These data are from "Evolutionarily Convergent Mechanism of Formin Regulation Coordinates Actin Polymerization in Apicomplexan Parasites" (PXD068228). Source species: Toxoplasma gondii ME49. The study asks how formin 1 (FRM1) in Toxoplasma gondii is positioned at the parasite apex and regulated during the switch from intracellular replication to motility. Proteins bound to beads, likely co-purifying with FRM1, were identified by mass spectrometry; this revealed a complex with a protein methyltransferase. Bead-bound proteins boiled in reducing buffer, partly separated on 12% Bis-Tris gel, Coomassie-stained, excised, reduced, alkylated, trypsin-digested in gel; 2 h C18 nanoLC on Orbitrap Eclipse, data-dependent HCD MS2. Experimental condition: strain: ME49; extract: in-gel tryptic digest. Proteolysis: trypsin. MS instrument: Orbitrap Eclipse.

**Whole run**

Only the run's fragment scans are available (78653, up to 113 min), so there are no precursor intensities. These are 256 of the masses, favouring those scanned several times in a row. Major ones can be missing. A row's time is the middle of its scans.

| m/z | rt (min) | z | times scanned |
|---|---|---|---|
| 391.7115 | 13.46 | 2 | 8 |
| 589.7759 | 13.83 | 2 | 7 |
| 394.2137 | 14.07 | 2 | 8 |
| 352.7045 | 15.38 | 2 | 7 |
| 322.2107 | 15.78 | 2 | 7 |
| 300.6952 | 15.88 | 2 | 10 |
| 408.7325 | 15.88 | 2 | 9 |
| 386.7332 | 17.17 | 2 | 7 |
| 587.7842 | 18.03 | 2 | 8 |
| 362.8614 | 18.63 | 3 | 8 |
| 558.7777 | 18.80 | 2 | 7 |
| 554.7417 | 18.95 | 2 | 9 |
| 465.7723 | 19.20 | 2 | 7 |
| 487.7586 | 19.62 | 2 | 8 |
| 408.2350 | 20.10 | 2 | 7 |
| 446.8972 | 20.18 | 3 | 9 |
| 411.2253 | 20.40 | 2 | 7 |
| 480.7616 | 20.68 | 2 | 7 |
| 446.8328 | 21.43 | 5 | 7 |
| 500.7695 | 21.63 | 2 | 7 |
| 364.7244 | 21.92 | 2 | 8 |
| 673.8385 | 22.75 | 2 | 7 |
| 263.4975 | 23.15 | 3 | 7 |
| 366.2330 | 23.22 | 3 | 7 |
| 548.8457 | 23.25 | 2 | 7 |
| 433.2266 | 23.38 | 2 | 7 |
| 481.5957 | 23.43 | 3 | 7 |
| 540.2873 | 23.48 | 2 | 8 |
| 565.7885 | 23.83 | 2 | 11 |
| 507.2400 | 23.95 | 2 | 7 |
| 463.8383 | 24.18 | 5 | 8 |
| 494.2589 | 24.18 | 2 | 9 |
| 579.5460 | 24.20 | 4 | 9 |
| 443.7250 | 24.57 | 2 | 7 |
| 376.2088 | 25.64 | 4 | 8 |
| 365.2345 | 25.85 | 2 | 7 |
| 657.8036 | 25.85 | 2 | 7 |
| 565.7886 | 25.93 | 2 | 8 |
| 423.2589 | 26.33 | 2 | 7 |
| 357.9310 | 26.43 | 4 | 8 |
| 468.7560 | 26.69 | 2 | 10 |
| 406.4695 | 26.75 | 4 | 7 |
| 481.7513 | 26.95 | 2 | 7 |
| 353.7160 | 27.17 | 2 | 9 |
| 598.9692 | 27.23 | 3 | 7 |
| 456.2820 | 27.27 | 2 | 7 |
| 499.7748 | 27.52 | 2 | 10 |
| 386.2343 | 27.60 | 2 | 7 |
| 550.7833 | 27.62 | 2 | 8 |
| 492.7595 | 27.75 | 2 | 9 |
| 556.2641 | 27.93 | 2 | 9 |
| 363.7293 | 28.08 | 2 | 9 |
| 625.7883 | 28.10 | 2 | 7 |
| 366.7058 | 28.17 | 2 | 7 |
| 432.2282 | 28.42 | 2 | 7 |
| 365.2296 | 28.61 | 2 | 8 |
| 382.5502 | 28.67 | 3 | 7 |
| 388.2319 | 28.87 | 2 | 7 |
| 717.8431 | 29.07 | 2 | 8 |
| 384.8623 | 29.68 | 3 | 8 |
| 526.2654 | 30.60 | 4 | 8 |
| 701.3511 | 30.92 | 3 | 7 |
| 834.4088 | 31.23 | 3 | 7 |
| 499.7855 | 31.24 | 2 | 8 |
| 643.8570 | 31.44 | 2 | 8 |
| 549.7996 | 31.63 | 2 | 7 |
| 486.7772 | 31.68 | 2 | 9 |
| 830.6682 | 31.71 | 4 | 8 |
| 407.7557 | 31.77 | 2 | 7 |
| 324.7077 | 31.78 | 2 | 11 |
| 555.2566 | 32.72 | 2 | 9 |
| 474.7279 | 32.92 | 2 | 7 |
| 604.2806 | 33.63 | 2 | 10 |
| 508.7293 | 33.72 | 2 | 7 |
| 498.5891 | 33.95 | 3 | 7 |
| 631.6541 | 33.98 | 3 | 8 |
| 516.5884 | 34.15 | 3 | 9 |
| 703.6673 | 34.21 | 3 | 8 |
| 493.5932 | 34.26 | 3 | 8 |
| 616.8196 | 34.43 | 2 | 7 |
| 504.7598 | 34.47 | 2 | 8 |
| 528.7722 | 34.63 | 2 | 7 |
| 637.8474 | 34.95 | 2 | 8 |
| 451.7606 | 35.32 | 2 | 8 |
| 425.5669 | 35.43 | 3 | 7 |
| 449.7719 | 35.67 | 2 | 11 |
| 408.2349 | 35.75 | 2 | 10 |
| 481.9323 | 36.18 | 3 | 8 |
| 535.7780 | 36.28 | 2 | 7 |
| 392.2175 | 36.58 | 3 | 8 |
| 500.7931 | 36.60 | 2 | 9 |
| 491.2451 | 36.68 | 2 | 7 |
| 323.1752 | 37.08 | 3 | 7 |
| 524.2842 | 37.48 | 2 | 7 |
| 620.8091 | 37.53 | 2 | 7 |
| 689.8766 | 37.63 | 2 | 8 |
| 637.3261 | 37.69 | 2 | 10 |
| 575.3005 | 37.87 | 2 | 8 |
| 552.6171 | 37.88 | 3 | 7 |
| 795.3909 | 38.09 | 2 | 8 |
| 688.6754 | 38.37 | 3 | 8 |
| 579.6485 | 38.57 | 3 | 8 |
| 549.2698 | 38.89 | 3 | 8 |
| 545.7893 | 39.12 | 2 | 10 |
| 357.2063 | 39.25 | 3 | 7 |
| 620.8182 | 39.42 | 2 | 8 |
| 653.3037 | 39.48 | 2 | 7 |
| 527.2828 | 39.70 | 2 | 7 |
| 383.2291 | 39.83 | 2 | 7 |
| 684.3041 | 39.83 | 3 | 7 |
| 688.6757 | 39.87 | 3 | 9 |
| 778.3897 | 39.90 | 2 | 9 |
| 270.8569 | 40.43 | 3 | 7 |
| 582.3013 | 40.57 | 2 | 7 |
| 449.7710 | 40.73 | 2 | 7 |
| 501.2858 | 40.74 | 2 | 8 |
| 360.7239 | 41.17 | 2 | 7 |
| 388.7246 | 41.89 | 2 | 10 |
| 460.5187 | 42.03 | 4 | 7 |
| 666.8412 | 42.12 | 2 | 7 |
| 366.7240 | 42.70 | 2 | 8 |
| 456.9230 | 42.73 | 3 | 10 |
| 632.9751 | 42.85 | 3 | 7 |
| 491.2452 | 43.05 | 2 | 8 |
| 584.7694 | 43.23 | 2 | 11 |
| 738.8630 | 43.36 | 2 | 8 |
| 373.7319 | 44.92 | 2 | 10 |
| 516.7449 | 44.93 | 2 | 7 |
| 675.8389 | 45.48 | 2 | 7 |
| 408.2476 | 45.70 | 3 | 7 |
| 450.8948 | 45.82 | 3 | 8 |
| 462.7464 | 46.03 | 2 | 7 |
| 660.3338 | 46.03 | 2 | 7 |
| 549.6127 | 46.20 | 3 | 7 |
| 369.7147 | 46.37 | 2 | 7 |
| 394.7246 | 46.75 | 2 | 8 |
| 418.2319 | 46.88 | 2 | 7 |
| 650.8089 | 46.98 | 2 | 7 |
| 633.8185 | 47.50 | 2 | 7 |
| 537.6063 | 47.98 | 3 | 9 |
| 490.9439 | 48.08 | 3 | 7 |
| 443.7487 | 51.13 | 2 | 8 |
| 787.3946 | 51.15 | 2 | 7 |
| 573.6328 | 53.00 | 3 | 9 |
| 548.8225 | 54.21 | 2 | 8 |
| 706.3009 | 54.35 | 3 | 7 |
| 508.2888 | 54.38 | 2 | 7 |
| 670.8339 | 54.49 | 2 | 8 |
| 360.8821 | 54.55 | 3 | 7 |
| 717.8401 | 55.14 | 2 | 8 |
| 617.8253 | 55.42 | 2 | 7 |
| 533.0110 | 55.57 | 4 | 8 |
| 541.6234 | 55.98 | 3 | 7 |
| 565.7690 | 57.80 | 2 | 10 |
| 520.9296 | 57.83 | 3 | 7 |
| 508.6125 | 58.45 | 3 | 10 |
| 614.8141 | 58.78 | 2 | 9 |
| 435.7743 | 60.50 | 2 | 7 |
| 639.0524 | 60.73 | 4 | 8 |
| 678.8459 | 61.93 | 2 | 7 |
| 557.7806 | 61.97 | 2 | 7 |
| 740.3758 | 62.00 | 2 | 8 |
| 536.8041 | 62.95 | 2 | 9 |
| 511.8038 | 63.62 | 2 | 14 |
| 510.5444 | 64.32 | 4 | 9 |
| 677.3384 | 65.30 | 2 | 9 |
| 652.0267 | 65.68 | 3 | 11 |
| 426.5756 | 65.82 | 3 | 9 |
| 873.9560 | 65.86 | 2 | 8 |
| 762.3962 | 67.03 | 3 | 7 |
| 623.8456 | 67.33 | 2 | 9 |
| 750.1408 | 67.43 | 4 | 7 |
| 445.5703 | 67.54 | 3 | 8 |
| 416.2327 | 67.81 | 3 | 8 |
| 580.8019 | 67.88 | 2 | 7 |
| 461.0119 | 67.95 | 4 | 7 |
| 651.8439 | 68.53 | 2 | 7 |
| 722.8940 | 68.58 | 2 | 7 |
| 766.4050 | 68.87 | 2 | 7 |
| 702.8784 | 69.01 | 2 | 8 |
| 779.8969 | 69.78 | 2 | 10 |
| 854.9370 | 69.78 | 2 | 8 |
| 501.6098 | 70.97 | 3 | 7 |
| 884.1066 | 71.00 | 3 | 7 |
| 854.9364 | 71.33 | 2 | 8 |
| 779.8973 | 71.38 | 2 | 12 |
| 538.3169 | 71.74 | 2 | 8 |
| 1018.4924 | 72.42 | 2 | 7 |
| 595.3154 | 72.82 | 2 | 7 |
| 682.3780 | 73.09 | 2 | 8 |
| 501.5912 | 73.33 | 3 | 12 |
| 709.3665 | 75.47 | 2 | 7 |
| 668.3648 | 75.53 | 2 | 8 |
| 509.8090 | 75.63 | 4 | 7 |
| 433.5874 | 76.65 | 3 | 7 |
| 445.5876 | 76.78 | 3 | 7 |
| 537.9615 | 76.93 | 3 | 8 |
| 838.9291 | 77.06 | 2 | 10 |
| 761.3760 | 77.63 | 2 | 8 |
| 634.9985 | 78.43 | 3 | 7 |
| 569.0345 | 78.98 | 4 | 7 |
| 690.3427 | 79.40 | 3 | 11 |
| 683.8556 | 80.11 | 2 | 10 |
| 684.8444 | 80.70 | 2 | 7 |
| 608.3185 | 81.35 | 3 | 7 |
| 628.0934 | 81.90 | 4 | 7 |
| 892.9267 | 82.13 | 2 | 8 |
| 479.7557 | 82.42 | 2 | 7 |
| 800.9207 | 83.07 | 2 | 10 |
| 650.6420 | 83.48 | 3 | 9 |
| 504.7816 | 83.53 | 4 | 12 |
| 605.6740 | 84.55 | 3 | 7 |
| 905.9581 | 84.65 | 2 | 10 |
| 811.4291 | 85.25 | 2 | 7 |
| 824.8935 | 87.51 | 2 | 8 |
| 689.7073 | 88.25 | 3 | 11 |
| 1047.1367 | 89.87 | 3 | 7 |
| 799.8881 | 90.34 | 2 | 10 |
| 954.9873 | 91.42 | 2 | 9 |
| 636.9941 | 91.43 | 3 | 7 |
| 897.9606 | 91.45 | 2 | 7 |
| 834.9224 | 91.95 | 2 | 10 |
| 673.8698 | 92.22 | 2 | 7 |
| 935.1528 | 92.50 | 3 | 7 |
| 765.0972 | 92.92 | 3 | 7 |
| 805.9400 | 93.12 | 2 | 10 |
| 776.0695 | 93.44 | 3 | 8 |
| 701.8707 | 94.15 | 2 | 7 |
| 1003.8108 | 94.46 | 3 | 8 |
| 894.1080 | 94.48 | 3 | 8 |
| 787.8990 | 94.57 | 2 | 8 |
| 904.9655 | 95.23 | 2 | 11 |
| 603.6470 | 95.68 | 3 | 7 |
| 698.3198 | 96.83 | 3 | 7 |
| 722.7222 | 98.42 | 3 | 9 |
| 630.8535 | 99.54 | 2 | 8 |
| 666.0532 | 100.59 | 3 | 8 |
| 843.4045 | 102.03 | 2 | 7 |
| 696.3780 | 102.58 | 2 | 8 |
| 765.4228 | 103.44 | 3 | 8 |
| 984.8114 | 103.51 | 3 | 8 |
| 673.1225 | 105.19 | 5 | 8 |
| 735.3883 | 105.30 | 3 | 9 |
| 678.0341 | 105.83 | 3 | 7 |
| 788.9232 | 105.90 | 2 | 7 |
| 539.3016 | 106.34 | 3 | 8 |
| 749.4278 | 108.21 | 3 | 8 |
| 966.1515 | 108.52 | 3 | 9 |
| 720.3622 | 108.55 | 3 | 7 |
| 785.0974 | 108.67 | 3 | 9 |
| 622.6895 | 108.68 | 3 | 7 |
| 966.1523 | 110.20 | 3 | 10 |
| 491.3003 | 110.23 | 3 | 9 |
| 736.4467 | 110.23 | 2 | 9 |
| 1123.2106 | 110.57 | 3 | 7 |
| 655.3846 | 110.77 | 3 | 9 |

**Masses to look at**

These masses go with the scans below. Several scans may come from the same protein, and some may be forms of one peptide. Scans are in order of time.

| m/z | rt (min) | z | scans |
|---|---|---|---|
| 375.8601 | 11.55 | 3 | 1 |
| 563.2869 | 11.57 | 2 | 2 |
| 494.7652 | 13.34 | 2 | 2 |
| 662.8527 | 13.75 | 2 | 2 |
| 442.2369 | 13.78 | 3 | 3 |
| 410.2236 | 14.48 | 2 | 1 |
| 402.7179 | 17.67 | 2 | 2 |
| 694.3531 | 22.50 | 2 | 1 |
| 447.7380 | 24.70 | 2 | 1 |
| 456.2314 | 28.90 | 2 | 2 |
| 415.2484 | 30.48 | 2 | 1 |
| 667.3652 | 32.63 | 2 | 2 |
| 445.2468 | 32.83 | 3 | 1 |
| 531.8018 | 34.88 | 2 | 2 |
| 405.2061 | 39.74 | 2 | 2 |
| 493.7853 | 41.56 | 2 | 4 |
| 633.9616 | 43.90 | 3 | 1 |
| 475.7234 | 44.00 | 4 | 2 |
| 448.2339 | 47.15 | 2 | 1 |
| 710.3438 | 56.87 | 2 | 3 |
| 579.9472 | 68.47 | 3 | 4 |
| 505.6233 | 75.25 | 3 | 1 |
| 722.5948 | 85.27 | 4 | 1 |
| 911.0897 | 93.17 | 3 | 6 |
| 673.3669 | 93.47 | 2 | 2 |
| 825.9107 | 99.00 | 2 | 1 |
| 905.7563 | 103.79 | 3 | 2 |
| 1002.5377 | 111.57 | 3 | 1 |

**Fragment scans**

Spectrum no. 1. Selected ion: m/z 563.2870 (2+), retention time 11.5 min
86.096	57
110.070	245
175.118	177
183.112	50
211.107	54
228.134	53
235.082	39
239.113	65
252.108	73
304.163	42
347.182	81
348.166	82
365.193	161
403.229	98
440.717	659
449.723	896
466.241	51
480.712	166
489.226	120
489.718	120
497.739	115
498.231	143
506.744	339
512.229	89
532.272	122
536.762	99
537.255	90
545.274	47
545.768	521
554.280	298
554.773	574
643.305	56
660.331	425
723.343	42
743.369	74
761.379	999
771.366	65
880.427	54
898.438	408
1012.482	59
Marked peaks: 175.118 is y1 +R, 304.163 is y2 +E, 403.229 is y3 +V, 532.272 is y4 +E, 660.331 is y5 +Q, 761.379 is y6 +T, 898.438 is y7 +H, 449.723 is y7^2, 1012.482 is y8 +N, 506.744 is y8^2, 228.134 is b2 +LN, 365.193 is b3 +H, 466.241 is b4 +T, 723.343 is b6 +QE, 643.305 is y5-17, 743.369 is y6-18, 880.427 is y7-18, 440.717 is y7-18^2, 497.739 is y8-18^2, 498.231 is y8-17^2, 211.107 is b2-17, 347.182 is b3-18, 348.166 is b3-17, 554.280 is precursor-18^2, 554.773 is precursor-17^2, 239.113 is int HT, 252.108 is int NH, 86.096 is immonium L/I, 110.070 is immonium H
ID: LNHTQEVER 99%
From: Clathrin heavy chain (TGME49_290950, S8G8J0)

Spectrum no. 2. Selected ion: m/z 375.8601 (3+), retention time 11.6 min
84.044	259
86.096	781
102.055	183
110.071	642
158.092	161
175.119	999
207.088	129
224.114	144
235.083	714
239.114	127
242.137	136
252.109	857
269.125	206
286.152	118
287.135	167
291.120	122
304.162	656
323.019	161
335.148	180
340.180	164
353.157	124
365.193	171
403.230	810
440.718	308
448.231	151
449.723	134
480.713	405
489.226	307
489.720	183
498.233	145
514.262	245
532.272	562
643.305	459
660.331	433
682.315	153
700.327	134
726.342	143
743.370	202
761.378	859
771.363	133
The same neutral mass as scan 1, in a different charge state and at about the same time. Recurring here: that scan's b3, y1, y2, y3, y4, y5, y6 and y7^2.
Marked peaks: 175.119 is y1 +R, 304.162 is y2 +E, 403.230 is y3 +V, 532.272 is y4 +E, 660.331 is y5 +Q, 761.378 is y6 +T, 449.723 is y7^2 +H, 365.193 is b3 +LNH, 158.092 is y1-17, 286.152 is y2-18, 287.135 is y2-17, 514.262 is y4-18, 643.305 is y5-17, 743.370 is y6-18, 440.718 is y7-18^2, 498.233 is y8-17^2, 448.231 is b4-18, 224.114 is int NH-28, 239.114 is int HT, 252.109 is int NH, 335.148 is int NHT-18, 353.157 is int NHT, 84.044 is immonium E-18, 86.096 is immonium L/I, 102.055 is immonium E, 110.071 is immonium H
ID: LNHTQEVER 99%
From: Clathrin heavy chain (TGME49_290950, S8G8J0)

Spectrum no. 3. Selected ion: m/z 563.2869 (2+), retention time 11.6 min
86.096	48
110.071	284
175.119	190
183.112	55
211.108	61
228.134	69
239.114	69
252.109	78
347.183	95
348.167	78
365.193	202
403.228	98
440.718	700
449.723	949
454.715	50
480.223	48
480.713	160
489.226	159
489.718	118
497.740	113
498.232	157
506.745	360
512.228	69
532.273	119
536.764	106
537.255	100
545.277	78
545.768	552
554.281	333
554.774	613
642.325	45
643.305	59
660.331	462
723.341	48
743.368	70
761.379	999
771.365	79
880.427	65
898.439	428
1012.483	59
The same precursor as scan 1 and at about the same time. Shared peaks include that scan's y3, y4, y5, y6, y7, y7^2, y8 and y8^2.
Marked peaks: 175.119 is y1 +R, 403.228 is y3 +VE, 532.273 is y4 +E, 660.331 is y5 +Q, 761.379 is y6 +T, 898.439 is y7 +H, 449.723 is y7^2, 1012.483 is y8 +N, 506.745 is y8^2, 228.134 is b2 +LN, 365.193 is b3 +H, 723.341 is b6 +TQE, 642.325 is y5-18, 643.305 is y5-17, 743.368 is y6-18, 880.427 is y7-18, 440.718 is y7-18^2, 497.740 is y8-18^2, 498.232 is y8-17^2, 211.108 is b2-17, 347.183 is b3-18, 348.167 is b3-17, 554.281 is precursor-18^2, 554.774 is precursor-17^2, 239.114 is int HT, 252.109 is int NH, 86.096 is immonium L/I, 110.071 is immonium H
ID: LNHTQEVER 99%
From: Clathrin heavy chain (TGME49_290950, S8G8J0)

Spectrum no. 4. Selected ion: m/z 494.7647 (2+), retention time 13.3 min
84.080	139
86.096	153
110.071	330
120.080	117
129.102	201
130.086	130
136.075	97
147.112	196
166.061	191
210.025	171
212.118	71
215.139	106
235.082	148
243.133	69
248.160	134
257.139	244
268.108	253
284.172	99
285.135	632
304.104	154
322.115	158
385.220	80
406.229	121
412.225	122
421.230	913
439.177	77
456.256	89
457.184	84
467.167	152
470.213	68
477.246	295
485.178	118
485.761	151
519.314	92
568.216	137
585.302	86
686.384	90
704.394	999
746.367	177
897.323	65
Marked peaks: 147.112 is y1 +K, 248.160 is y2 +T, 406.229 is y4 +GT, 519.314 is y5 +I, 704.394 is y7 +GQ, 421.230 is y8^2 +H, 285.135 is b2 +FH, 470.213 is b4 +GQ, 129.102 is y1-18, 130.086 is y1-17, 686.384 is y7-18, 412.225 is y8-18^2, 257.139 is a2, 485.761 is precursor-18^2, 84.080 is immonium K-17, 86.096 is immonium L/I, 110.071 is immonium H, 120.080 is immonium F
ID: FHGQIGTTK 99%
From: Clathrin heavy chain (TGME49_290950, S8G8J0)

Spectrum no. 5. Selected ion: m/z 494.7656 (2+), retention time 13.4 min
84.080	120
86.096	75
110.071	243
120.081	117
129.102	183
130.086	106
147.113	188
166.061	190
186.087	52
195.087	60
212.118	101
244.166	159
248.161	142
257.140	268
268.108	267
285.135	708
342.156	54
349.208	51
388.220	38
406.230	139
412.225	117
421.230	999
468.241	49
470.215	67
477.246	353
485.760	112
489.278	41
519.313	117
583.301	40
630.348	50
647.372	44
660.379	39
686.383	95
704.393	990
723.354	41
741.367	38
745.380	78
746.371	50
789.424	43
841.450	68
The same precursor as scan 4 and at about the same time. Recurring here: that scan's b2, b4, y1, y2, y4, y5, y7 and y8^2.
Marked peaks: 147.113 is y1 +K, 248.161 is y2 +T, 349.208 is y3 +T, 406.230 is y4 +G, 519.313 is y5 +I, 647.372 is y6 +Q, 704.393 is y7 +G, 841.450 is y8 +H, 421.230 is y8^2, 285.135 is b2 +FH, 342.156 is b3 +G, 470.215 is b4 +Q, 583.301 is b5 +I, 741.367 is b7 +GT, 129.102 is y1-18, 130.086 is y1-17, 388.220 is y4-18, 630.348 is y6-17, 686.383 is y7-18, 412.225 is y8-18^2, 723.354 is b7-18, 257.140 is a2, 485.760 is precursor-18^2, 186.087 is int GQ, 195.087 is int HG, 84.080 is immonium K-17, 86.096 is immonium L/I, 110.071 is immonium H, 120.081 is immonium F
ID: FHGQIGTTK 99%
From: Clathrin heavy chain (TGME49_290950, S8G8J0)

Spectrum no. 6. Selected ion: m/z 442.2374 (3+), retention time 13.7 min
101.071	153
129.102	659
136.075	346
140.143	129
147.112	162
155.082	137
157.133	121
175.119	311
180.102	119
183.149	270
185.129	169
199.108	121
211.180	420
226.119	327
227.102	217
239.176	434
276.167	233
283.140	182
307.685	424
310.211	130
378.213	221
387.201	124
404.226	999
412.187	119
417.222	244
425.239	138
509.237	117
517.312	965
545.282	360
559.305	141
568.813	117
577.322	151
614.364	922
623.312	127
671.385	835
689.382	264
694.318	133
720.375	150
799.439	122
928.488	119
Marked peaks: 175.119 is y1 +R, 276.167 is y2 +T, 404.226 is y3 +Q, 517.312 is y4 +L, 614.364 is y5 +P, 307.685 is y5^2, 671.385 is y6 +G, 799.439 is y7 +Q, 928.488 is y8 +E, 577.322 is y10^2 +KP, 387.201 is y3-17, 568.813 is y10-17^2, 283.140 is b3-17, 509.237 is b5-17, 694.318 is b7-17, 155.082 is int GP, 199.108 is int PE-28, 227.102 is int PE, 412.187 is int PEQG, 101.071 is immonium Q
ID: GNKPEQGPLQTR 99%
From: Clathrin heavy chain (TGME49_290950, S8G8J0)

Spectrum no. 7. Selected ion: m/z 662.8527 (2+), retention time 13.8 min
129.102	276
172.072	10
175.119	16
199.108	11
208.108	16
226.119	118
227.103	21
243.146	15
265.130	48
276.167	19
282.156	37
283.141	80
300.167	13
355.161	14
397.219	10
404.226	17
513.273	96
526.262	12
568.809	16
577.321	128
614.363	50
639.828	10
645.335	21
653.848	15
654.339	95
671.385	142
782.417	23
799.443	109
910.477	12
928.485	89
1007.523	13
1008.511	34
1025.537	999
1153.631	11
Same neutral mass as scan 6, at another charge and at about the same time. The peaks in common include scan 6's y1, y2, y3, y5, y6, y7, y8 and y10^2.
Marked peaks: 175.119 is y1 +R, 276.167 is y2 +T, 404.226 is y3 +Q, 614.363 is y5 +PL, 671.385 is y6 +G, 799.443 is y7 +Q, 928.485 is y8 +E, 1025.537 is y9 +P, 513.273 is y9^2, 1153.631 is y10 +K, 577.321 is y10^2, 172.072 is b2 +GN, 300.167 is b3 +K, 397.219 is b4 +P, 526.262 is b5 +E, 782.417 is y7-17, 910.477 is y8-18, 1007.523 is y9-18, 1008.511 is y9-17, 568.809 is y10-17^2, 282.156 is b3-18, 283.141 is b3-17, 653.848 is precursor-18^2, 654.339 is precursor-17^2, 199.108 is int PE-28, 227.103 is int PE, 243.146 is int NK, 355.161 is int PEQ
ID: GNKPEQGPLQTR 99%
From: Clathrin heavy chain (TGME49_290950, S8G8J0)

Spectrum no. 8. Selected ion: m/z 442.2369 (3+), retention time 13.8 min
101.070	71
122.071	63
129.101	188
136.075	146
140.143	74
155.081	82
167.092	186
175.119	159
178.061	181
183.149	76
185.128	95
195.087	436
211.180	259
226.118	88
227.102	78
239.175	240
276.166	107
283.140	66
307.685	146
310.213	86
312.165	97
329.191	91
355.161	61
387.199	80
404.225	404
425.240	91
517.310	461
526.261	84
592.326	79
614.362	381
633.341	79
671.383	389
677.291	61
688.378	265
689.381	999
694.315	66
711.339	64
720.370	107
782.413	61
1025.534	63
Same precursor as scan 6 and at about the same time. Shared peaks include scan 6's y1, y2, y3, y4, y5, y5^2 and y6.
Marked peaks: 175.119 is y1 +R, 276.166 is y2 +T, 404.225 is y3 +Q, 517.310 is y4 +L, 614.362 is y5 +P, 307.685 is y5^2, 671.383 is y6 +G, 1025.534 is y9 +PEQ, 526.261 is b5, 711.339 is b7 +QG, 387.199 is y3-17, 782.413 is y7-17, 283.140 is b3-17, 694.315 is b7-17, 355.161 is int PEQ, 101.070 is immonium Q
ID: GNKPEQGPLQTR 99%
From: Clathrin heavy chain (TGME49_290950, S8G8J0)

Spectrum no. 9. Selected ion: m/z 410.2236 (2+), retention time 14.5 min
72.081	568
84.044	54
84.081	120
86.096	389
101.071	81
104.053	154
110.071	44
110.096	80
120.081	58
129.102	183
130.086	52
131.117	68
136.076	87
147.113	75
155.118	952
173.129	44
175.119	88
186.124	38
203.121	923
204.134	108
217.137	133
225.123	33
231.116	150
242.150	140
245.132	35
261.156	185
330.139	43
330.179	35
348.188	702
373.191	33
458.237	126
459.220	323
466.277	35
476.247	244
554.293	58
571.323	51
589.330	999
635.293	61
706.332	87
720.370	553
Marked peaks: 147.113 is y1 +K, 204.134 is y2 +G, 261.156 is y3 +G, 348.188 is y4 +S, 476.247 is y5 +Q, 589.330 is y6 +L, 720.370 is y7 +M, 231.116 is b2 +VM, 129.102 is y1-18, 130.086 is y1-17, 186.124 is y2-18, 330.179 is y4-18, 458.237 is y5-18, 459.220 is y5-17, 571.323 is y6-18, 203.121 is a2, 217.137 is int ML-28, 242.150 is int LQ, 245.132 is int ML, 330.139 is int QSGG, 373.191 is int MLQ, 72.081 is immonium V, 84.044 is immonium Q-17, 84.081 is immonium K-17, 86.096 is immonium L/I, 101.071 is immonium Q, 104.053 is immonium M
ID: VMLQSGGK 99%
From: Clathrin heavy chain (TGME49_290950, S8G8J0)

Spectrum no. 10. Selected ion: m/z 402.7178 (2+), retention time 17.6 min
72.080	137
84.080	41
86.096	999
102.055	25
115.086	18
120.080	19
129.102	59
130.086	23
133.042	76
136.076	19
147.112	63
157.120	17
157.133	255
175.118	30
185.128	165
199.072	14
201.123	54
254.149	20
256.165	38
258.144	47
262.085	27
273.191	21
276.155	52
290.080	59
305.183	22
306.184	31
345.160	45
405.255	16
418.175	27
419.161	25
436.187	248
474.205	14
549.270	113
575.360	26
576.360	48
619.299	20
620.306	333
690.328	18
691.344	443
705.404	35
Marked peaks: 147.112 is y1 +K, 276.155 is y2 +E, 436.187 is y3 +C[Carbamidomethyl], 549.270 is y4 +L, 620.306 is y5 +A, 691.344 is y6 +A, 185.128 is b2 +IA, 256.165 is b3 +A, 129.102 is y1-18, 130.086 is y1-17, 258.144 is y2-18, 418.175 is y3-18, 419.161 is y3-17, 157.133 is a2, 262.085 is int C[Carbamidomethyl]E-28, 290.080 is int C[Carbamidomethyl]E, 345.160 is int ALC[Carbamidomethyl], 474.205 is int ALC[Carbamidomethyl]E, 84.080 is immonium K-17, 86.096 is immonium L/I, 102.055 is immonium E, 133.042 is immonium C(cam)
ID: IAALC[Carbamidomethyl]EK 99%
From: Clathrin heavy chain (TGME49_290950, S8G8J0)

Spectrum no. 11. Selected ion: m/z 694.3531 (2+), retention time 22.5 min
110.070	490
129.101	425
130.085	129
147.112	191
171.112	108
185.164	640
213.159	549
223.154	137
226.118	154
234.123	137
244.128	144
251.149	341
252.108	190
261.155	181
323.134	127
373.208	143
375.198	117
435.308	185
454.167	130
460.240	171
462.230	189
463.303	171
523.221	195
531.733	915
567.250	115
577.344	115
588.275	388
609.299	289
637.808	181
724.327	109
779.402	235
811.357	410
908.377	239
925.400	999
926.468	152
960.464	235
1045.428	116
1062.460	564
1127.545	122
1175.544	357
Marked peaks: 147.112 is y1 +K, 261.155 is y2 +N, 375.198 is y3 +N, 462.230 is y4 +S, 609.299 is y5 +F, 724.327 is y6 +D, 811.357 is y7 +S, 925.400 is y8 +N, 1062.460 is y9 +H, 531.733 is y9^2, 1175.544 is y10 +L, 588.275 is y10^2, 637.808 is y11^2 +V, 213.159 is b2 +IV, 463.303 is b4 +LH, 577.344 is b5 +N, 779.402 is b7 +SD, 926.468 is b8 +F, 1127.545 is b10 +SN, 129.101 is y1-18, 130.085 is y1-17, 244.128 is y2-17, 908.377 is y8-17, 1045.428 is y9-17, 523.221 is y9-17^2, 185.164 is a2, 435.308 is a4, 223.154 is int LH-28, 251.149 is int LH, 252.108 is int HN, 454.167 is int HNSD, 110.070 is immonium H
ID: IVLHNSDFSNNK 99%
From: Clathrin heavy chain (TGME49_290950, S8G8J0)

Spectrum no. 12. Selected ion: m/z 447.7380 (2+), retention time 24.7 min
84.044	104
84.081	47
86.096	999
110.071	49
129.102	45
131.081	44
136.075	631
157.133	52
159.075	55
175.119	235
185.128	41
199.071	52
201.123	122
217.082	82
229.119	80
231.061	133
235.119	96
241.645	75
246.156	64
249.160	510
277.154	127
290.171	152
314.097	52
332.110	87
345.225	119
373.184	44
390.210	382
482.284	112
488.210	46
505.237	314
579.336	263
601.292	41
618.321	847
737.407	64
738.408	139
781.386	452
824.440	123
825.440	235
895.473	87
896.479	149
Marked peaks: 175.119 is y1 +R, 390.210 is y3 +TN, 505.237 is y4 +D, 618.321 is y5 +I, 781.386 is y6 +Y, 277.154 is b2 +IY, 373.184 is y3-17, 488.210 is y4-17, 601.292 is y5-17, 249.160 is a2, 199.071 is int DT-18, 201.123 is int ID-28, 217.082 is int DT, 229.119 is int ID, 86.096 is immonium L/I, 136.075 is immonium Y
ID: IYIDTNR 99%
From: Clathrin heavy chain (TGME49_290950, S8G8J0)

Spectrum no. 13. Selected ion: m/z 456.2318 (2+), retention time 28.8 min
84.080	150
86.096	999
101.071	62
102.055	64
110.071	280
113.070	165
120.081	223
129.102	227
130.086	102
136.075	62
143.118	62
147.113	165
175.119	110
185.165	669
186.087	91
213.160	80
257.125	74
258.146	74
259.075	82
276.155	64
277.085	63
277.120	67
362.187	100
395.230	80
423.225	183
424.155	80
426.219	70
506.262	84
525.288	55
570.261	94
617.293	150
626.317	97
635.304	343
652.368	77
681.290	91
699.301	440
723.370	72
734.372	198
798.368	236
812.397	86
Marked peaks: 147.113 is y1 +K, 276.155 is y2 +E, 423.225 is y3 +F, 570.261 is y4 +M[Oxidation], 699.301 is y5 +E, 798.368 is y6 +V, 213.160 is b2 +LV, 129.102 is y1-18, 130.086 is y1-17, 258.146 is y2-18, 506.262 is y4-64, 277.120 is y4-17^2, 635.304 is y5-64, 681.290 is y5-18, 734.372 is y6-64, 185.165 is a2, 259.075 is int EM[Oxidation]-18, 277.085 is int EM[Oxidation], 424.155 is int EM[Oxidation]F, 84.080 is immonium K-17, 86.096 is immonium L/I, 102.055 is immonium E, 120.081 is immonium F
ID: LVEM[Oxidation]FEK 99%
From: Clathrin heavy chain (TGME49_290950, S8G8J0)

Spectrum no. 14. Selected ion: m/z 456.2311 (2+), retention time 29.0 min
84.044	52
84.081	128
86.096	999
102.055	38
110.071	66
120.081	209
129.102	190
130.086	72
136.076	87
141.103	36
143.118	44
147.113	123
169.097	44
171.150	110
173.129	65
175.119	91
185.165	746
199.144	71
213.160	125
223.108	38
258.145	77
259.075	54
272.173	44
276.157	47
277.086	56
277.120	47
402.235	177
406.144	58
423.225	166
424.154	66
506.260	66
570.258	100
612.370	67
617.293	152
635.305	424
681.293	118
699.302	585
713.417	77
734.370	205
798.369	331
Same precursor as scan 13 and at about the same time. The peaks in common include scan 13's b2, y1, y2, y3, y4, y5 and y6.
Marked peaks: 147.113 is y1 +K, 276.157 is y2 +E, 423.225 is y3 +F, 570.258 is y4 +M[Oxidation], 699.302 is y5 +E, 798.369 is y6 +V, 213.160 is b2 +LV, 129.102 is y1-18, 130.086 is y1-17, 258.145 is y2-18, 506.260 is y4-64, 277.120 is y4-17^2, 635.305 is y5-64, 681.293 is y5-18, 734.370 is y6-64, 185.165 is a2, 259.075 is int EM[Oxidation]-18, 277.086 is int EM[Oxidation], 406.144 is int EM[Oxidation]F-18, 424.154 is int EM[Oxidation]F, 84.044 is immonium E-18, 84.081 is immonium K-17, 86.096 is immonium L/I, 102.055 is immonium E, 120.081 is immonium F
ID: LVEM[Oxidation]FEK 99%
From: Clathrin heavy chain (TGME49_290950, S8G8J0)

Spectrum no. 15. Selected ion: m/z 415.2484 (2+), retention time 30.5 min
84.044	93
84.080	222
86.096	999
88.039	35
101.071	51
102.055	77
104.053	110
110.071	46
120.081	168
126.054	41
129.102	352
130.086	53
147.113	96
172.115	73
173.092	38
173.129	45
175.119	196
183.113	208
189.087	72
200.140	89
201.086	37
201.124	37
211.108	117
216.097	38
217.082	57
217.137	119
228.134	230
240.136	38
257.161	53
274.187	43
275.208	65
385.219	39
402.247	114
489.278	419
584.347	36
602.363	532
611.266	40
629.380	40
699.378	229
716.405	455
Marked peaks: 175.119 is y1 +R, 274.187 is y2 +V, 489.278 is y4 +QS, 602.363 is y5 +L, 228.134 is b2 +NL, 257.161 is y2-17, 584.347 is y5-18, 211.108 is b2-17, 200.140 is a2, 216.097 is int QS, 84.044 is immonium Q-17, 86.096 is immonium L/I, 101.071 is immonium Q
ID: NLLQSVR 25%; NLLSQVR 25%
The peaks leave doubt about the order of one residue pair.
From: Clathrin heavy chain (TGME49_290950, S8G8J0), if the peptide is right

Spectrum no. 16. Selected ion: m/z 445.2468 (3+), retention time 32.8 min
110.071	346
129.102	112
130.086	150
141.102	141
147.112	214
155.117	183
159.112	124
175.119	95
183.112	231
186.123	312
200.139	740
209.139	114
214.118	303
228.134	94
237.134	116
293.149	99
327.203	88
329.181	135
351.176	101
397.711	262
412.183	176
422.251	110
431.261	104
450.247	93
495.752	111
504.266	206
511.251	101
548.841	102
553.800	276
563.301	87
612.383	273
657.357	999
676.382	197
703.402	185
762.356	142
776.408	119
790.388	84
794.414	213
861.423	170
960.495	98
Marked peaks: 147.112 is y1 +K, 159.112 is y3^2 +AV, 431.261 is y4 +N, 657.357 is y6 +PE, 329.181 is y6^2, 794.414 is y7 +H, 397.711 is y7^2, 504.266 is y9^2 +NV, 553.800 is y10^2 +V, 228.134 is b2 +NL, 327.203 is b3 +V, 129.102 is y1-18, 130.086 is y1-17, 776.408 is y7-18, 495.752 is y9-17^2, 200.139 is a2, 186.123 is int VN-28, 209.139 is int VH-28, 214.118 is int VN, 237.134 is int VH, 351.176 is int NVH, 412.183 is int PENA, 450.247 is int VNVH, 511.251 is int PENAV, 110.071 is immonium H
ID: NLVNVHPENAVK 99%
From: Clathrin heavy chain (TGME49_290950, S8G8J0)

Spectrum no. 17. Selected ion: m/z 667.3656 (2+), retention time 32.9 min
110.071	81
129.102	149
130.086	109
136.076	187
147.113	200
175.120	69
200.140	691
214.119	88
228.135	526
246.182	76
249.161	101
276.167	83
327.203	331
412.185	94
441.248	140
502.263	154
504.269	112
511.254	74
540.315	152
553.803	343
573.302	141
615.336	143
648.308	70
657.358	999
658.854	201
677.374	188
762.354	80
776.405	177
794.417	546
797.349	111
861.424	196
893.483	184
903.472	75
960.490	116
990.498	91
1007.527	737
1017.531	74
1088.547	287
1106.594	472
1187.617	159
The same neutral mass as scan 16, in a different charge state and at about the same time. The peaks in common include that scan's b2, b3, y1, y6, y7, y9^2 and y10^2.
Marked peaks: 147.113 is y1 +K, 246.182 is y2 +V, 657.358 is y6, 794.417 is y7 +H, 893.483 is y8 +V, 1007.527 is y9 +N, 504.269 is y9^2, 1106.594 is y10 +V, 553.803 is y10^2, 228.135 is b2 +NL, 327.203 is b3 +V, 441.248 is b4 +N, 540.315 is b5 +V, 677.374 is b6 +H, 903.472 is b8 +PE, 1088.547 is b10 +NA, 1187.617 is b11 +V, 129.102 is y1-18, 130.086 is y1-17, 776.405 is y7-18, 990.498 is y9-17, 200.140 is a2, 658.854 is precursor-17^2, 214.119 is int VN, 412.185 is int PENA, 511.254 is int PENAV, 110.071 is immonium H
ID: NLVNVHPENAVK 99%
From: Clathrin heavy chain (TGME49_290950, S8G8J0)

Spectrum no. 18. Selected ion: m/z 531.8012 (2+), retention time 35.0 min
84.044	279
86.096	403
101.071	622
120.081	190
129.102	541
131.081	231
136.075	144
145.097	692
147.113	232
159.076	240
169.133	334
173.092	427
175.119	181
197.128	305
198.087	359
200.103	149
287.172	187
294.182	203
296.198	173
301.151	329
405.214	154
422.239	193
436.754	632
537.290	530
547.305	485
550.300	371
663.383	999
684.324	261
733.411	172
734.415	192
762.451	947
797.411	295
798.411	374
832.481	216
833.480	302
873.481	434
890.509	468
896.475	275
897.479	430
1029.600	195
Marked peaks: 147.113 is y1 +K, 294.182 is y2 +F, 422.239 is y3 +Q, 550.300 is y4 +Q, 663.383 is y5 +I, 762.451 is y6 +V, 890.509 is y7 +Q, 173.092 is b2 +TA, 301.151 is b3 +Q, 129.102 is y1-18, 405.214 is y3-17, 873.481 is y7-17, 145.097 is a2, 200.103 is int AQ, 84.044 is immonium Q-17, 86.096 is immonium L/I, 101.071 is immonium Q, 120.081 is immonium F
ID: TAQVIQQFK 99%
From: Clathrin heavy chain (TGME49_290950, S8G8J0)
Another precursor seems to contribute: ASGVANPVVIM[Oxidation]PQHR, 3+, precursor 531.28. Ions: 159.076 is b2, 175.119 is y1, 537.290 is y4, 684.324 is y5, 797.411 is y6, 896.475 is y7

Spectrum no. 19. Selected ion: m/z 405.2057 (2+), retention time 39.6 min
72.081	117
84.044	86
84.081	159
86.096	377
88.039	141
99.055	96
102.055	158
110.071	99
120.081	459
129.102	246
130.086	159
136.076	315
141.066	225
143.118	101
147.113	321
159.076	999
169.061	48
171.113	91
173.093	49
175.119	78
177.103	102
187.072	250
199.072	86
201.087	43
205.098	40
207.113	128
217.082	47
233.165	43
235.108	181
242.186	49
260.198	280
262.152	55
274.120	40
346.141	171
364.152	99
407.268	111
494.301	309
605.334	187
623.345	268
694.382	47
Marked peaks: 147.113 is y1 +K, 260.198 is y2 +L, 407.268 is y3 +F, 494.301 is y4 +S, 623.345 is y5 +E, 694.382 is y6 +A, 187.072 is b2 +DA, 129.102 is y1-18, 130.086 is y1-17, 242.186 is y2-18, 605.334 is y5-18, 169.061 is b2-18, 88.039 is a1, 159.076 is a2, 173.093 is int AE-28, 199.072 is int ES-18, 201.087 is int AE, 207.113 is int SF-28, 217.082 is int ES, 235.108 is int SF, 346.141 is int ESF-18, 364.152 is int ESF, 84.044 is immonium E-18, 84.081 is immonium K-17, 86.096 is immonium L/I, 102.055 is immonium E, 120.081 is immonium F
ID: DAESFLK 99%
From: Clathrin heavy chain (TGME49_290950, S8G8J0)

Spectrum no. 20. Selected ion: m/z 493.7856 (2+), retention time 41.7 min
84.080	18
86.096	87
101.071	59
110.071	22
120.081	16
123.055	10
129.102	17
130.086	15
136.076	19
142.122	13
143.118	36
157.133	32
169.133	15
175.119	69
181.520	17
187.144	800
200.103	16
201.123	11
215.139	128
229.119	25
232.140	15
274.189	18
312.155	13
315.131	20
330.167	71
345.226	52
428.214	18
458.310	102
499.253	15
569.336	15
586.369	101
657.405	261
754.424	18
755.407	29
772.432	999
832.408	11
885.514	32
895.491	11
Marked peaks: 175.119 is y1 +R, 274.189 is y2 +V, 345.226 is y3 +A, 458.310 is y4 +L, 586.369 is y5 +Q, 657.405 is y6 +A, 772.432 is y7 +D, 885.514 is y8 +L, 215.139 is b2 +TL, 330.167 is b3 +D, 754.424 is y7-18, 755.407 is y7-17, 312.155 is b3-18, 187.144 is a2, 200.103 is int AQ, 201.123 is int LD-28, 229.119 is int LD, 315.131 is int DAQ, 428.214 is int LDAQ, 86.096 is immonium L/I, 101.071 is immonium Q
ID: TLDAQLAVR 99%
From: Clathrin heavy chain (TGME49_290950, S8G8J0)

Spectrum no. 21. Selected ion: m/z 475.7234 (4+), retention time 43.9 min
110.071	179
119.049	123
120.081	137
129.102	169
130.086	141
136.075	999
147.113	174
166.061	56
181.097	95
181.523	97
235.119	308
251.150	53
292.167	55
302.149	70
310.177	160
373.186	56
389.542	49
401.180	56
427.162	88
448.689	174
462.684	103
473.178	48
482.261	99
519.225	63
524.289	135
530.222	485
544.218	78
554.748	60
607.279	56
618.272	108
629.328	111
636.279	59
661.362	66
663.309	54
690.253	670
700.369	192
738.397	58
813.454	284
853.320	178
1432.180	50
Marked peaks: 147.113 is y1 +K, 310.177 is y2 +Y, 482.261 is y4 +TA, 629.328 is y5 +F, 700.369 is y6 +A, 813.454 is y7 +L, 524.289 is y9^2 +PH, 853.320 is b6, 427.162 is b6^2, 544.218 is b8^2 +PH, 636.279 is b10^2 +LA, 129.102 is y1-18, 130.086 is y1-17, 292.167 is y2-18, 235.119 is int PH, 251.150 is int HL, 401.180 is int ERD, 530.222 is int EERD, 110.071 is immonium H, 120.081 is immonium F, 136.075 is immonium Y
ID: YC[Carbamidomethyl]EERDPHLAFTAYK 98%
From: Clathrin heavy chain (TGME49_290950, S8G8J0)

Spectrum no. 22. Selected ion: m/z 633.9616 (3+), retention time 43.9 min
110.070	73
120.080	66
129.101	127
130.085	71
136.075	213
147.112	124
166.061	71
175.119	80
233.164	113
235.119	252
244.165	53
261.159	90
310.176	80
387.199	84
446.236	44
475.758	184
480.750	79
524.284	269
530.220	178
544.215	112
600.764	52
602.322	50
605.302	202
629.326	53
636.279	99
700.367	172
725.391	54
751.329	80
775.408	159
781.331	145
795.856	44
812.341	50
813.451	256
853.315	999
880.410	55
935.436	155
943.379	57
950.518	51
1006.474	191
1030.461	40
Same neutral mass as scan 21, in a different charge state and at about the same time. Recurring here: that scan's b8^2, b10^2, y1, y2, y5, y6, y7 and y9^2.
Marked peaks: 147.112 is y1 +K, 310.176 is y2 +Y, 629.326 is y5 +FTA, 700.367 is y6 +A, 813.451 is y7 +L, 950.518 is y8 +H, 475.758 is y8^2, 524.284 is y9^2 +P, 853.315 is b6, 544.215 is b8^2 +PH, 600.764 is b9^2 +L, 636.279 is b10^2 +A, 795.856 is b13^2 +FTA, 129.101 is y1-18, 130.085 is y1-17, 751.329 is b12-18^2, 235.119 is int PH, 530.220 is int EERD, 110.070 is immonium H, 120.080 is immonium F, 136.075 is immonium Y
ID: YC[Carbamidomethyl]EERDPHLAFTAYK 99%
From: Clathrin heavy chain (TGME49_290950, S8G8J0)

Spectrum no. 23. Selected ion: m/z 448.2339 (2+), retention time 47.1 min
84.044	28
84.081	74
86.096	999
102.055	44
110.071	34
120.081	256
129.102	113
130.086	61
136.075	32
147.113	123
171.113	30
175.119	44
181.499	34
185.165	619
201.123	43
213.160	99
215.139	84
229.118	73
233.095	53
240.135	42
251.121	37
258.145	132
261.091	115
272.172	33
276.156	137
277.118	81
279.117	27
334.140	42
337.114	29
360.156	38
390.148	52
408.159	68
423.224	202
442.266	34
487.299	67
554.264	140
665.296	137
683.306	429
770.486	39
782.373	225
Relative to scan 14, this peptide measures about 15.99 Da lighter. Recurring here: scan 14's b2, y1, y2 and y3. Shifted by that mass: that scan's y4 to 554.264, y5 to 683.306, y6 to 782.373.
Marked peaks: 147.113 is y1 +K, 276.156 is y2 +E, 423.224 is y3 +F, 554.264 is y4 +M, 683.306 is y5 +E, 782.373 is y6 +V, 213.160 is b2 +LV, 129.102 is y1-18, 130.086 is y1-17, 258.145 is y2-18, 665.296 is y5-18, 185.165 is a2, 201.123 is int VE-28, 229.118 is int VE, 233.095 is int EM-28, 251.121 is int MF-28, 261.091 is int EM, 277.118 is int FE, 279.117 is int MF, 360.156 is int VEM, 390.148 is int EMF-18, 408.159 is int EMF, 84.044 is immonium E-18, 84.081 is immonium K-17, 86.096 is immonium L/I, 102.055 is immonium E, 120.081 is immonium F
ID: LVEMFEK 99%
From: Clathrin heavy chain (TGME49_290950, S8G8J0)

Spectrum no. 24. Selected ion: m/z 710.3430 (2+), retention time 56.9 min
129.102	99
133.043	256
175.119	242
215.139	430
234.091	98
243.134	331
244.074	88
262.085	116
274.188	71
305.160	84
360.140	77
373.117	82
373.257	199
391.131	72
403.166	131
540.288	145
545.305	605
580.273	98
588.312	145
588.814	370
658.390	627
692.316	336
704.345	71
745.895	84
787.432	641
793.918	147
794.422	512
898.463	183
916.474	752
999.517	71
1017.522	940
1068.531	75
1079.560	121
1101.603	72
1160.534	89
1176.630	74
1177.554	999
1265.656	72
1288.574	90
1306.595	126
Marked peaks: 175.119 is y1 +R, 274.188 is y2 +V, 373.257 is y3 +V, 545.305 is y5 +GD, 658.390 is y6 +L, 787.432 is y7 +E, 916.474 is y8 +E, 1017.522 is y9 +T, 1177.554 is y10 +C[Carbamidomethyl], 1306.595 is y11 +E, 243.134 is b2 +LE, 403.166 is b3 +C[Carbamidomethyl], 898.463 is y8-18, 999.517 is y9-18, 1160.534 is y10-17, 580.273 is y10-18^2, 215.139 is a2, 234.091 is int C[Carbamidomethyl]T-28, 244.074 is int C[Carbamidomethyl]T-18, 262.085 is int C[Carbamidomethyl]T, 360.140 is int TEE, 373.117 is int EC[Carbamidomethyl]T-18, 391.131 is int EC[Carbamidomethyl]T, 133.043 is immonium C(cam)
ID: LEC[Carbamidomethyl]TEELGDVVR 99%
From: Clathrin heavy chain (TGME49_290950, S8G8J0)

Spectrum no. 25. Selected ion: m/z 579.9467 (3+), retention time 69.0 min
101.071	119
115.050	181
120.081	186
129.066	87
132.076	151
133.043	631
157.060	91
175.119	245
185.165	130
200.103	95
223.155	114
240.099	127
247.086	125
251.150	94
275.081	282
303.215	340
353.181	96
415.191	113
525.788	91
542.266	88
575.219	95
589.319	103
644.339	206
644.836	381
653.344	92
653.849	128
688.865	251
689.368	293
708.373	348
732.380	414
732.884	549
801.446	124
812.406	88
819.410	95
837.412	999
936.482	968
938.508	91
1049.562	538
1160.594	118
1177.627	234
Marked peaks: 175.119 is y1 +R, 303.215 is y2 +K, 708.373 is y5 +EFE, 837.412 is y6 +E, 936.482 is y7 +V, 1049.562 is y8 +L, 1177.627 is y9 +Q, 589.319 is y9^2, 653.344 is y10^2 +Q, 688.865 is y11^2 +A, 732.380 is y12^2 +S, 115.050 is b2 +GG, 275.081 is b3 +C[Carbamidomethyl], 819.410 is y6-18, 1160.594 is y9-17, 644.339 is y10-18^2, 644.836 is y10-17^2, 247.086 is a3, 200.103 is int AQ, 101.071 is immonium Q, 120.081 is immonium F, 133.043 is immonium C(cam), 653.849 is y10^2 13C, 689.368 is y11^2 13C, 732.884 is y12^2 13C
ID: GGC[Carbamidomethyl]SAQQLVEEFEKR 99%
From: Clathrin heavy chain (TGME49_290950, S8G8J0)

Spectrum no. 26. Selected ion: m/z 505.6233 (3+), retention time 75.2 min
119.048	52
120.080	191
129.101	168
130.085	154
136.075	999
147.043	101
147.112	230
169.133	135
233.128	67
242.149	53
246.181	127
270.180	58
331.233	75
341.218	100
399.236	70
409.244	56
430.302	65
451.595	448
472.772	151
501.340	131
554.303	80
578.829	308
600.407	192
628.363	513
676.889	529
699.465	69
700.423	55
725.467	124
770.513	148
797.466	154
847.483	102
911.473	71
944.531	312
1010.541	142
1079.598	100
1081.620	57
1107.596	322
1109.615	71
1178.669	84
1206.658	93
Marked peaks: 147.112 is y1 +K, 331.233 is y3 +AI, 430.302 is y4 +V, 501.340 is y5 +A, 600.407 is y6 +V, 699.465 is y7 +V, 770.513 is y8 +A, 129.101 is y1-18, 130.085 is y1-17
ID: SSSQNLQAVVAVAIK 99%
From: Clathrin heavy chain (TGME49_290950, S8G8J0)

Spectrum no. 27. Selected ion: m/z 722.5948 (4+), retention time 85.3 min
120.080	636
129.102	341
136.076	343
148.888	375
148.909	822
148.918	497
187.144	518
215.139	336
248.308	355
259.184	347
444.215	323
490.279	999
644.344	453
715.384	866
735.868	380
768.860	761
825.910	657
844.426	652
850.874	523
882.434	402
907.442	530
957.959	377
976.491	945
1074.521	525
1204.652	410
Marked peaks: 907.442 is y8, 850.874 is y14^2, 957.959 is y16^2 +TL, 490.279 is b4, 644.344 is b6 +PG, 715.384 is b7 +A, 844.426 is b8 +E, 1074.521 is b10 +ET, 129.102 is y1-18, 768.860 is y13-17^2, 187.144 is int TL-28, 215.139 is int TL, 120.080 is immonium F, 136.076 is immonium Y
ID: RYGLPGAEETLM[Oxidation]QEFNQHFASGNFK 90%
From: Clathrin heavy chain (TGME49_290950, S8G8J0)

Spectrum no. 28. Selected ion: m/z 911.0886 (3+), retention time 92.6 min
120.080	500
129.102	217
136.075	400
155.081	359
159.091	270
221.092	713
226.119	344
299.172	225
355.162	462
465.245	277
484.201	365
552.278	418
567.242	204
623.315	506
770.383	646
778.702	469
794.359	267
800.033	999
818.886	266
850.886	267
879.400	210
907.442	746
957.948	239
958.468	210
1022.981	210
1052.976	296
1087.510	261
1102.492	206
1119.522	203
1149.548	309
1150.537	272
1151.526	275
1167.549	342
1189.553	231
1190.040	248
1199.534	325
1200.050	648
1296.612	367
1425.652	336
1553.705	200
Compared with scan 27, the neutral mass is about 156.11 Da lighter. Shared peaks include scan 27's y8, y14^2 and y16^2.
Marked peaks: 465.245 is y4, 552.278 is y5 +S, 623.315 is y6 +A, 770.383 is y7 +F, 907.442 is y8 +H, 1149.548 is y10 +NQ, 1296.612 is y11 +F, 1425.652 is y12 +E, 1553.705 is y13 +Q, 850.886 is y14^2 +M[Oxidation], 957.948 is y16^2 +TL, 1199.534 is y21^2, 800.033 is y21^3, 221.092 is b2 +YG, 129.102 is y1-18, 1167.549 is y21-64^2, 155.081 is int PG, 226.119 is int PGA, 355.162 is int PGAE, 484.201 is int PGAEE, 120.080 is immonium F, 136.075 is immonium Y
ID: YGLPGAEETLM[Oxidation]QEFNQHFASGNFK 99%
From: Clathrin heavy chain (TGME49_290950, S8G8J0)

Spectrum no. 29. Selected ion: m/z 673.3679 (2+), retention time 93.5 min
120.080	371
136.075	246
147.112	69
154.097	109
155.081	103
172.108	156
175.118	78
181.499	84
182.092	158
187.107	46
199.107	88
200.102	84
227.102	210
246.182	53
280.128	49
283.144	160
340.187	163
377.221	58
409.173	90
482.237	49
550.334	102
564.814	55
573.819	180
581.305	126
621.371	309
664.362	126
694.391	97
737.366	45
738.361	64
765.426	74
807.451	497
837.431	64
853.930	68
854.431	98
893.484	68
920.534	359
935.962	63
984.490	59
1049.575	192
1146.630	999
Marked peaks: 175.118 is y1 +R, 550.334 is y4 +YVL, 621.371 is y5 +A, 807.451 is y6 +W, 920.534 is y7 +L, 1049.575 is y8 +E, 1146.630 is y9 +P, 573.819 is y9^2, 200.102 is b2 +QA, 564.814 is y9-18^2, 182.092 is b2-18, 280.128 is b3-17, 409.173 is b4-17, 172.108 is a2, 664.362 is precursor-18^2, 199.107 is int PE-28, 227.102 is int PE, 340.187 is int PEL, 136.075 is immonium Y
ID: QAPELWAYVLR 99%
From: Clathrin heavy chain (TGME49_290950, S8G8J0)
Another precursor seems to contribute: SPDAVTFM[Oxidation]LM[Oxidation]QAIVGSYR, 3+, precursor 673.33. Ions: 482.237 is y4, 581.305 is y5, 694.391 is y6, 765.426 is y7, 893.484 is y8

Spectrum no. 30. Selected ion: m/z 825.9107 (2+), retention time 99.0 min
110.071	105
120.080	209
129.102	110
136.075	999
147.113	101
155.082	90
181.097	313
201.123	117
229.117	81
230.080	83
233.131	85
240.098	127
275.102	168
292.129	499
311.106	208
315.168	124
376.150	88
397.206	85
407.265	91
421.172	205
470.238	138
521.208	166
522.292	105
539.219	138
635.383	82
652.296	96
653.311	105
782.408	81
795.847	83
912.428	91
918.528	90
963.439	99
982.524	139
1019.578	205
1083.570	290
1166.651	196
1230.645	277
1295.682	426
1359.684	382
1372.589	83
Marked peaks: 147.113 is y1 +K, 407.265 is y3 +FL, 522.292 is y4 +D, 635.383 is y5 +L, 782.408 is y6 +M[Oxidation], 982.524 is y8 +SL, 1083.570 is y9 +T, 1230.645 is y10 +F, 1359.684 is y11 +E, 292.129 is b2 +YQ, 421.172 is b3 +E, 129.102 is y1-18, 918.528 is y8-64, 1019.578 is y9-64, 1166.651 is y10-64, 1295.682 is y11-64, 275.102 is b2-17, 201.123 is int SL, 229.117 is int LD, 376.150 is int M[Oxidation]LD, 120.080 is immonium F, 136.075 is immonium Y
ID: YQEFTSLM[Oxidation]LDFLK 99%
From: Clathrin heavy chain (TGME49_290950, S8G8J0)

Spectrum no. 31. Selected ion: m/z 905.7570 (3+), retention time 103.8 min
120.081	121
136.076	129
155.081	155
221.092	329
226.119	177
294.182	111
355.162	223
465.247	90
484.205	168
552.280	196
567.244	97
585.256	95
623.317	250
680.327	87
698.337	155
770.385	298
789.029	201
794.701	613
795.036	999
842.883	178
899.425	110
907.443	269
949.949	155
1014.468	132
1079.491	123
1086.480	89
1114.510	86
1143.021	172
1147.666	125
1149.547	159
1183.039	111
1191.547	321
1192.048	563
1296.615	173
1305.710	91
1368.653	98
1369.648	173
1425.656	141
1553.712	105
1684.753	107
Against scan 28, this peptide measures about 15.99 Da lighter. The peaks in common include that scan's y5, y6, y7, y8, y10, y11, y12 and y13. Moved by the same mass, divided by the ion's charge: scan 28's y14^2 to 842.883, y16^2 to 949.949, y21^2 to 1191.547, y21^3 to 794.701.
Marked peaks: 294.182 is y2 +FK, 465.247 is y4 +GN, 552.280 is y5 +S, 623.317 is y6 +A, 770.385 is y7 +F, 907.443 is y8 +H, 1149.547 is y10 +NQ, 1296.615 is y11 +F, 1425.656 is y12 +E, 1553.712 is y13 +Q, 1684.753 is y14 +M, 842.883 is y14^2, 899.425 is y15^2 +L, 949.949 is y16^2 +T, 1014.468 is y17^2 +E, 1114.510 is y19^2 +AE, 1143.021 is y20^2 +G, 1191.547 is y21^2 +P, 794.701 is y21^3, 221.092 is b2 +YG, 1183.039 is y21-17^2, 155.081 is int PG, 226.119 is int PGA, 355.162 is int PGAE, 484.205 is int PGAEE, 585.256 is int PGAEET, 120.081 is immonium F, 136.076 is immonium Y, 795.036 is y21^3 13C, 1192.048 is y21^2 13C
ID: YGLPGAEETLMQEFNQHFASGNFK 99%
From: Clathrin heavy chain (TGME49_290950, S8G8J0)

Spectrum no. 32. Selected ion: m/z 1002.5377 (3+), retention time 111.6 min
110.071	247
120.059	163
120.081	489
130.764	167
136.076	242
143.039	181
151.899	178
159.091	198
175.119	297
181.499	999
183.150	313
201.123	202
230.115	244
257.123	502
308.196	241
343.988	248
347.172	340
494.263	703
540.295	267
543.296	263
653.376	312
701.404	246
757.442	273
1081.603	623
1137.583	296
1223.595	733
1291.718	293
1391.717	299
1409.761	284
Marked peaks: 540.295 is y4, 653.376 is y5 +L, 1081.603 is y9, 1409.761 is y12 +TQV, 347.172 is b3 +FAQ, 701.404 is b6 +QLL, 1291.718 is y11-17, 308.196 is int PPL, 494.263 is int PPLAD, 110.071 is immonium H, 120.081 is immonium F
ID: FAQQLLSSEPPLADVTQVSEVLLQQHK 60%
From: Clathrin heavy chain (TGME49_290950, S8G8J0), if the peptide is right

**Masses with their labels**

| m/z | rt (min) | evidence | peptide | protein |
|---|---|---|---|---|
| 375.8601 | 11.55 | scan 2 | LNHTQEVER | Clathrin heavy chain (S8G8J0) |
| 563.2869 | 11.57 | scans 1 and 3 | LNHTQEVER | Clathrin heavy chain (S8G8J0) |
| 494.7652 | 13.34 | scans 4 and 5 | FHGQIGTTK | Clathrin heavy chain (S8G8J0) |
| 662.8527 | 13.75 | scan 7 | GNKPEQGPLQTR | Clathrin heavy chain (S8G8J0) |
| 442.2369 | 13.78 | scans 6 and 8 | GNKPEQGPLQTR | Clathrin heavy chain (S8G8J0) |
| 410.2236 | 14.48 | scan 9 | VMLQSGGK | Clathrin heavy chain (S8G8J0) |
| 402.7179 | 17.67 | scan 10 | IAALC[Carbamidomethyl]EK | Clathrin heavy chain (S8G8J0) |
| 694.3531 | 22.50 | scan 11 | IVLHNSDFSNNK | Clathrin heavy chain (S8G8J0) |
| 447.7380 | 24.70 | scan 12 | IYIDTNR | Clathrin heavy chain (S8G8J0) |
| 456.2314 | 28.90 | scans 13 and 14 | LVEM[Oxidation]FEK | Clathrin heavy chain (S8G8J0) |
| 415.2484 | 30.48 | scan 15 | NLLQSVR (only a guess) | Clathrin heavy chain (S8G8J0), if the peptide is right |
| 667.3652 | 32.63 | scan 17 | NLVNVHPENAVK | Clathrin heavy chain (S8G8J0) |
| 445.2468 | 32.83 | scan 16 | NLVNVHPENAVK | Clathrin heavy chain (S8G8J0) |
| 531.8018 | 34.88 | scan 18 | TAQVIQQFK | Clathrin heavy chain (S8G8J0) |
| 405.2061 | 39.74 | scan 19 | DAESFLK | Clathrin heavy chain (S8G8J0) |
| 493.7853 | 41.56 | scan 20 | TLDAQLAVR | Clathrin heavy chain (S8G8J0) |
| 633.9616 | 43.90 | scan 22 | YC[Carbamidomethyl]EERDPHLAFTAYK | Clathrin heavy chain (S8G8J0) |
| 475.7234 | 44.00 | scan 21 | YC[Carbamidomethyl]EERDPHLAFTAYK | Clathrin heavy chain (S8G8J0) |
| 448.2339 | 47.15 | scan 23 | LVEMFEK | Clathrin heavy chain (S8G8J0) |
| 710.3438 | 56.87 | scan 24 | LEC[Carbamidomethyl]TEELGDVVR | Clathrin heavy chain (S8G8J0) |
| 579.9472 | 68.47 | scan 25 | GGC[Carbamidomethyl]SAQQLVEEFEKR | Clathrin heavy chain (S8G8J0) |
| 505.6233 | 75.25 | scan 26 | SSSQNLQAVVAVAIK | Clathrin heavy chain (S8G8J0) |
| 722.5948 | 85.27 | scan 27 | RYGLPGAEETLM[Oxidation]QEFNQHFASGNFK | Clathrin heavy chain (S8G8J0) |
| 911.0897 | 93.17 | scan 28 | YGLPGAEETLM[Oxidation]QEFNQHFASGNFK | Clathrin heavy chain (S8G8J0) |
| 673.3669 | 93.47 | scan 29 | QAPELWAYVLR | Clathrin heavy chain (S8G8J0) |
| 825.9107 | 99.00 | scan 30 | YQEFTSLM[Oxidation]LDFLK | Clathrin heavy chain (S8G8J0) |
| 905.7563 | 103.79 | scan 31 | YGLPGAEETLMQEFNQHFASGNFK | Clathrin heavy chain (S8G8J0) |
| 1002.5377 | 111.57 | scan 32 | FAQQLLSSEPPLADVTQVSEVLLQQHK (uncertain) | Clathrin heavy chain (S8G8J0), if the peptide is right |

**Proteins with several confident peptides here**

- Scans 1, 2, 3, 4, 5, 6, 7, 8, 9, 10, 11, 12, 13, 14, 16, 17, 18, 19, 20, 21, 22, 23, 24, 25, 26, 27, 28, 29, 30 and 31: 20 peptides of Clathrin heavy chain (TGME49_290950, S8G8J0). These scans cover residues 384-408, 424-432, 487-507, 550-561, 589-613, 643-649, 669-676, 704-734, 768-776, 868-882, 912-925, 938-952, 983-993 and 1043-1054 of its 1731 residues. Scans 15 and 32 may belong here too.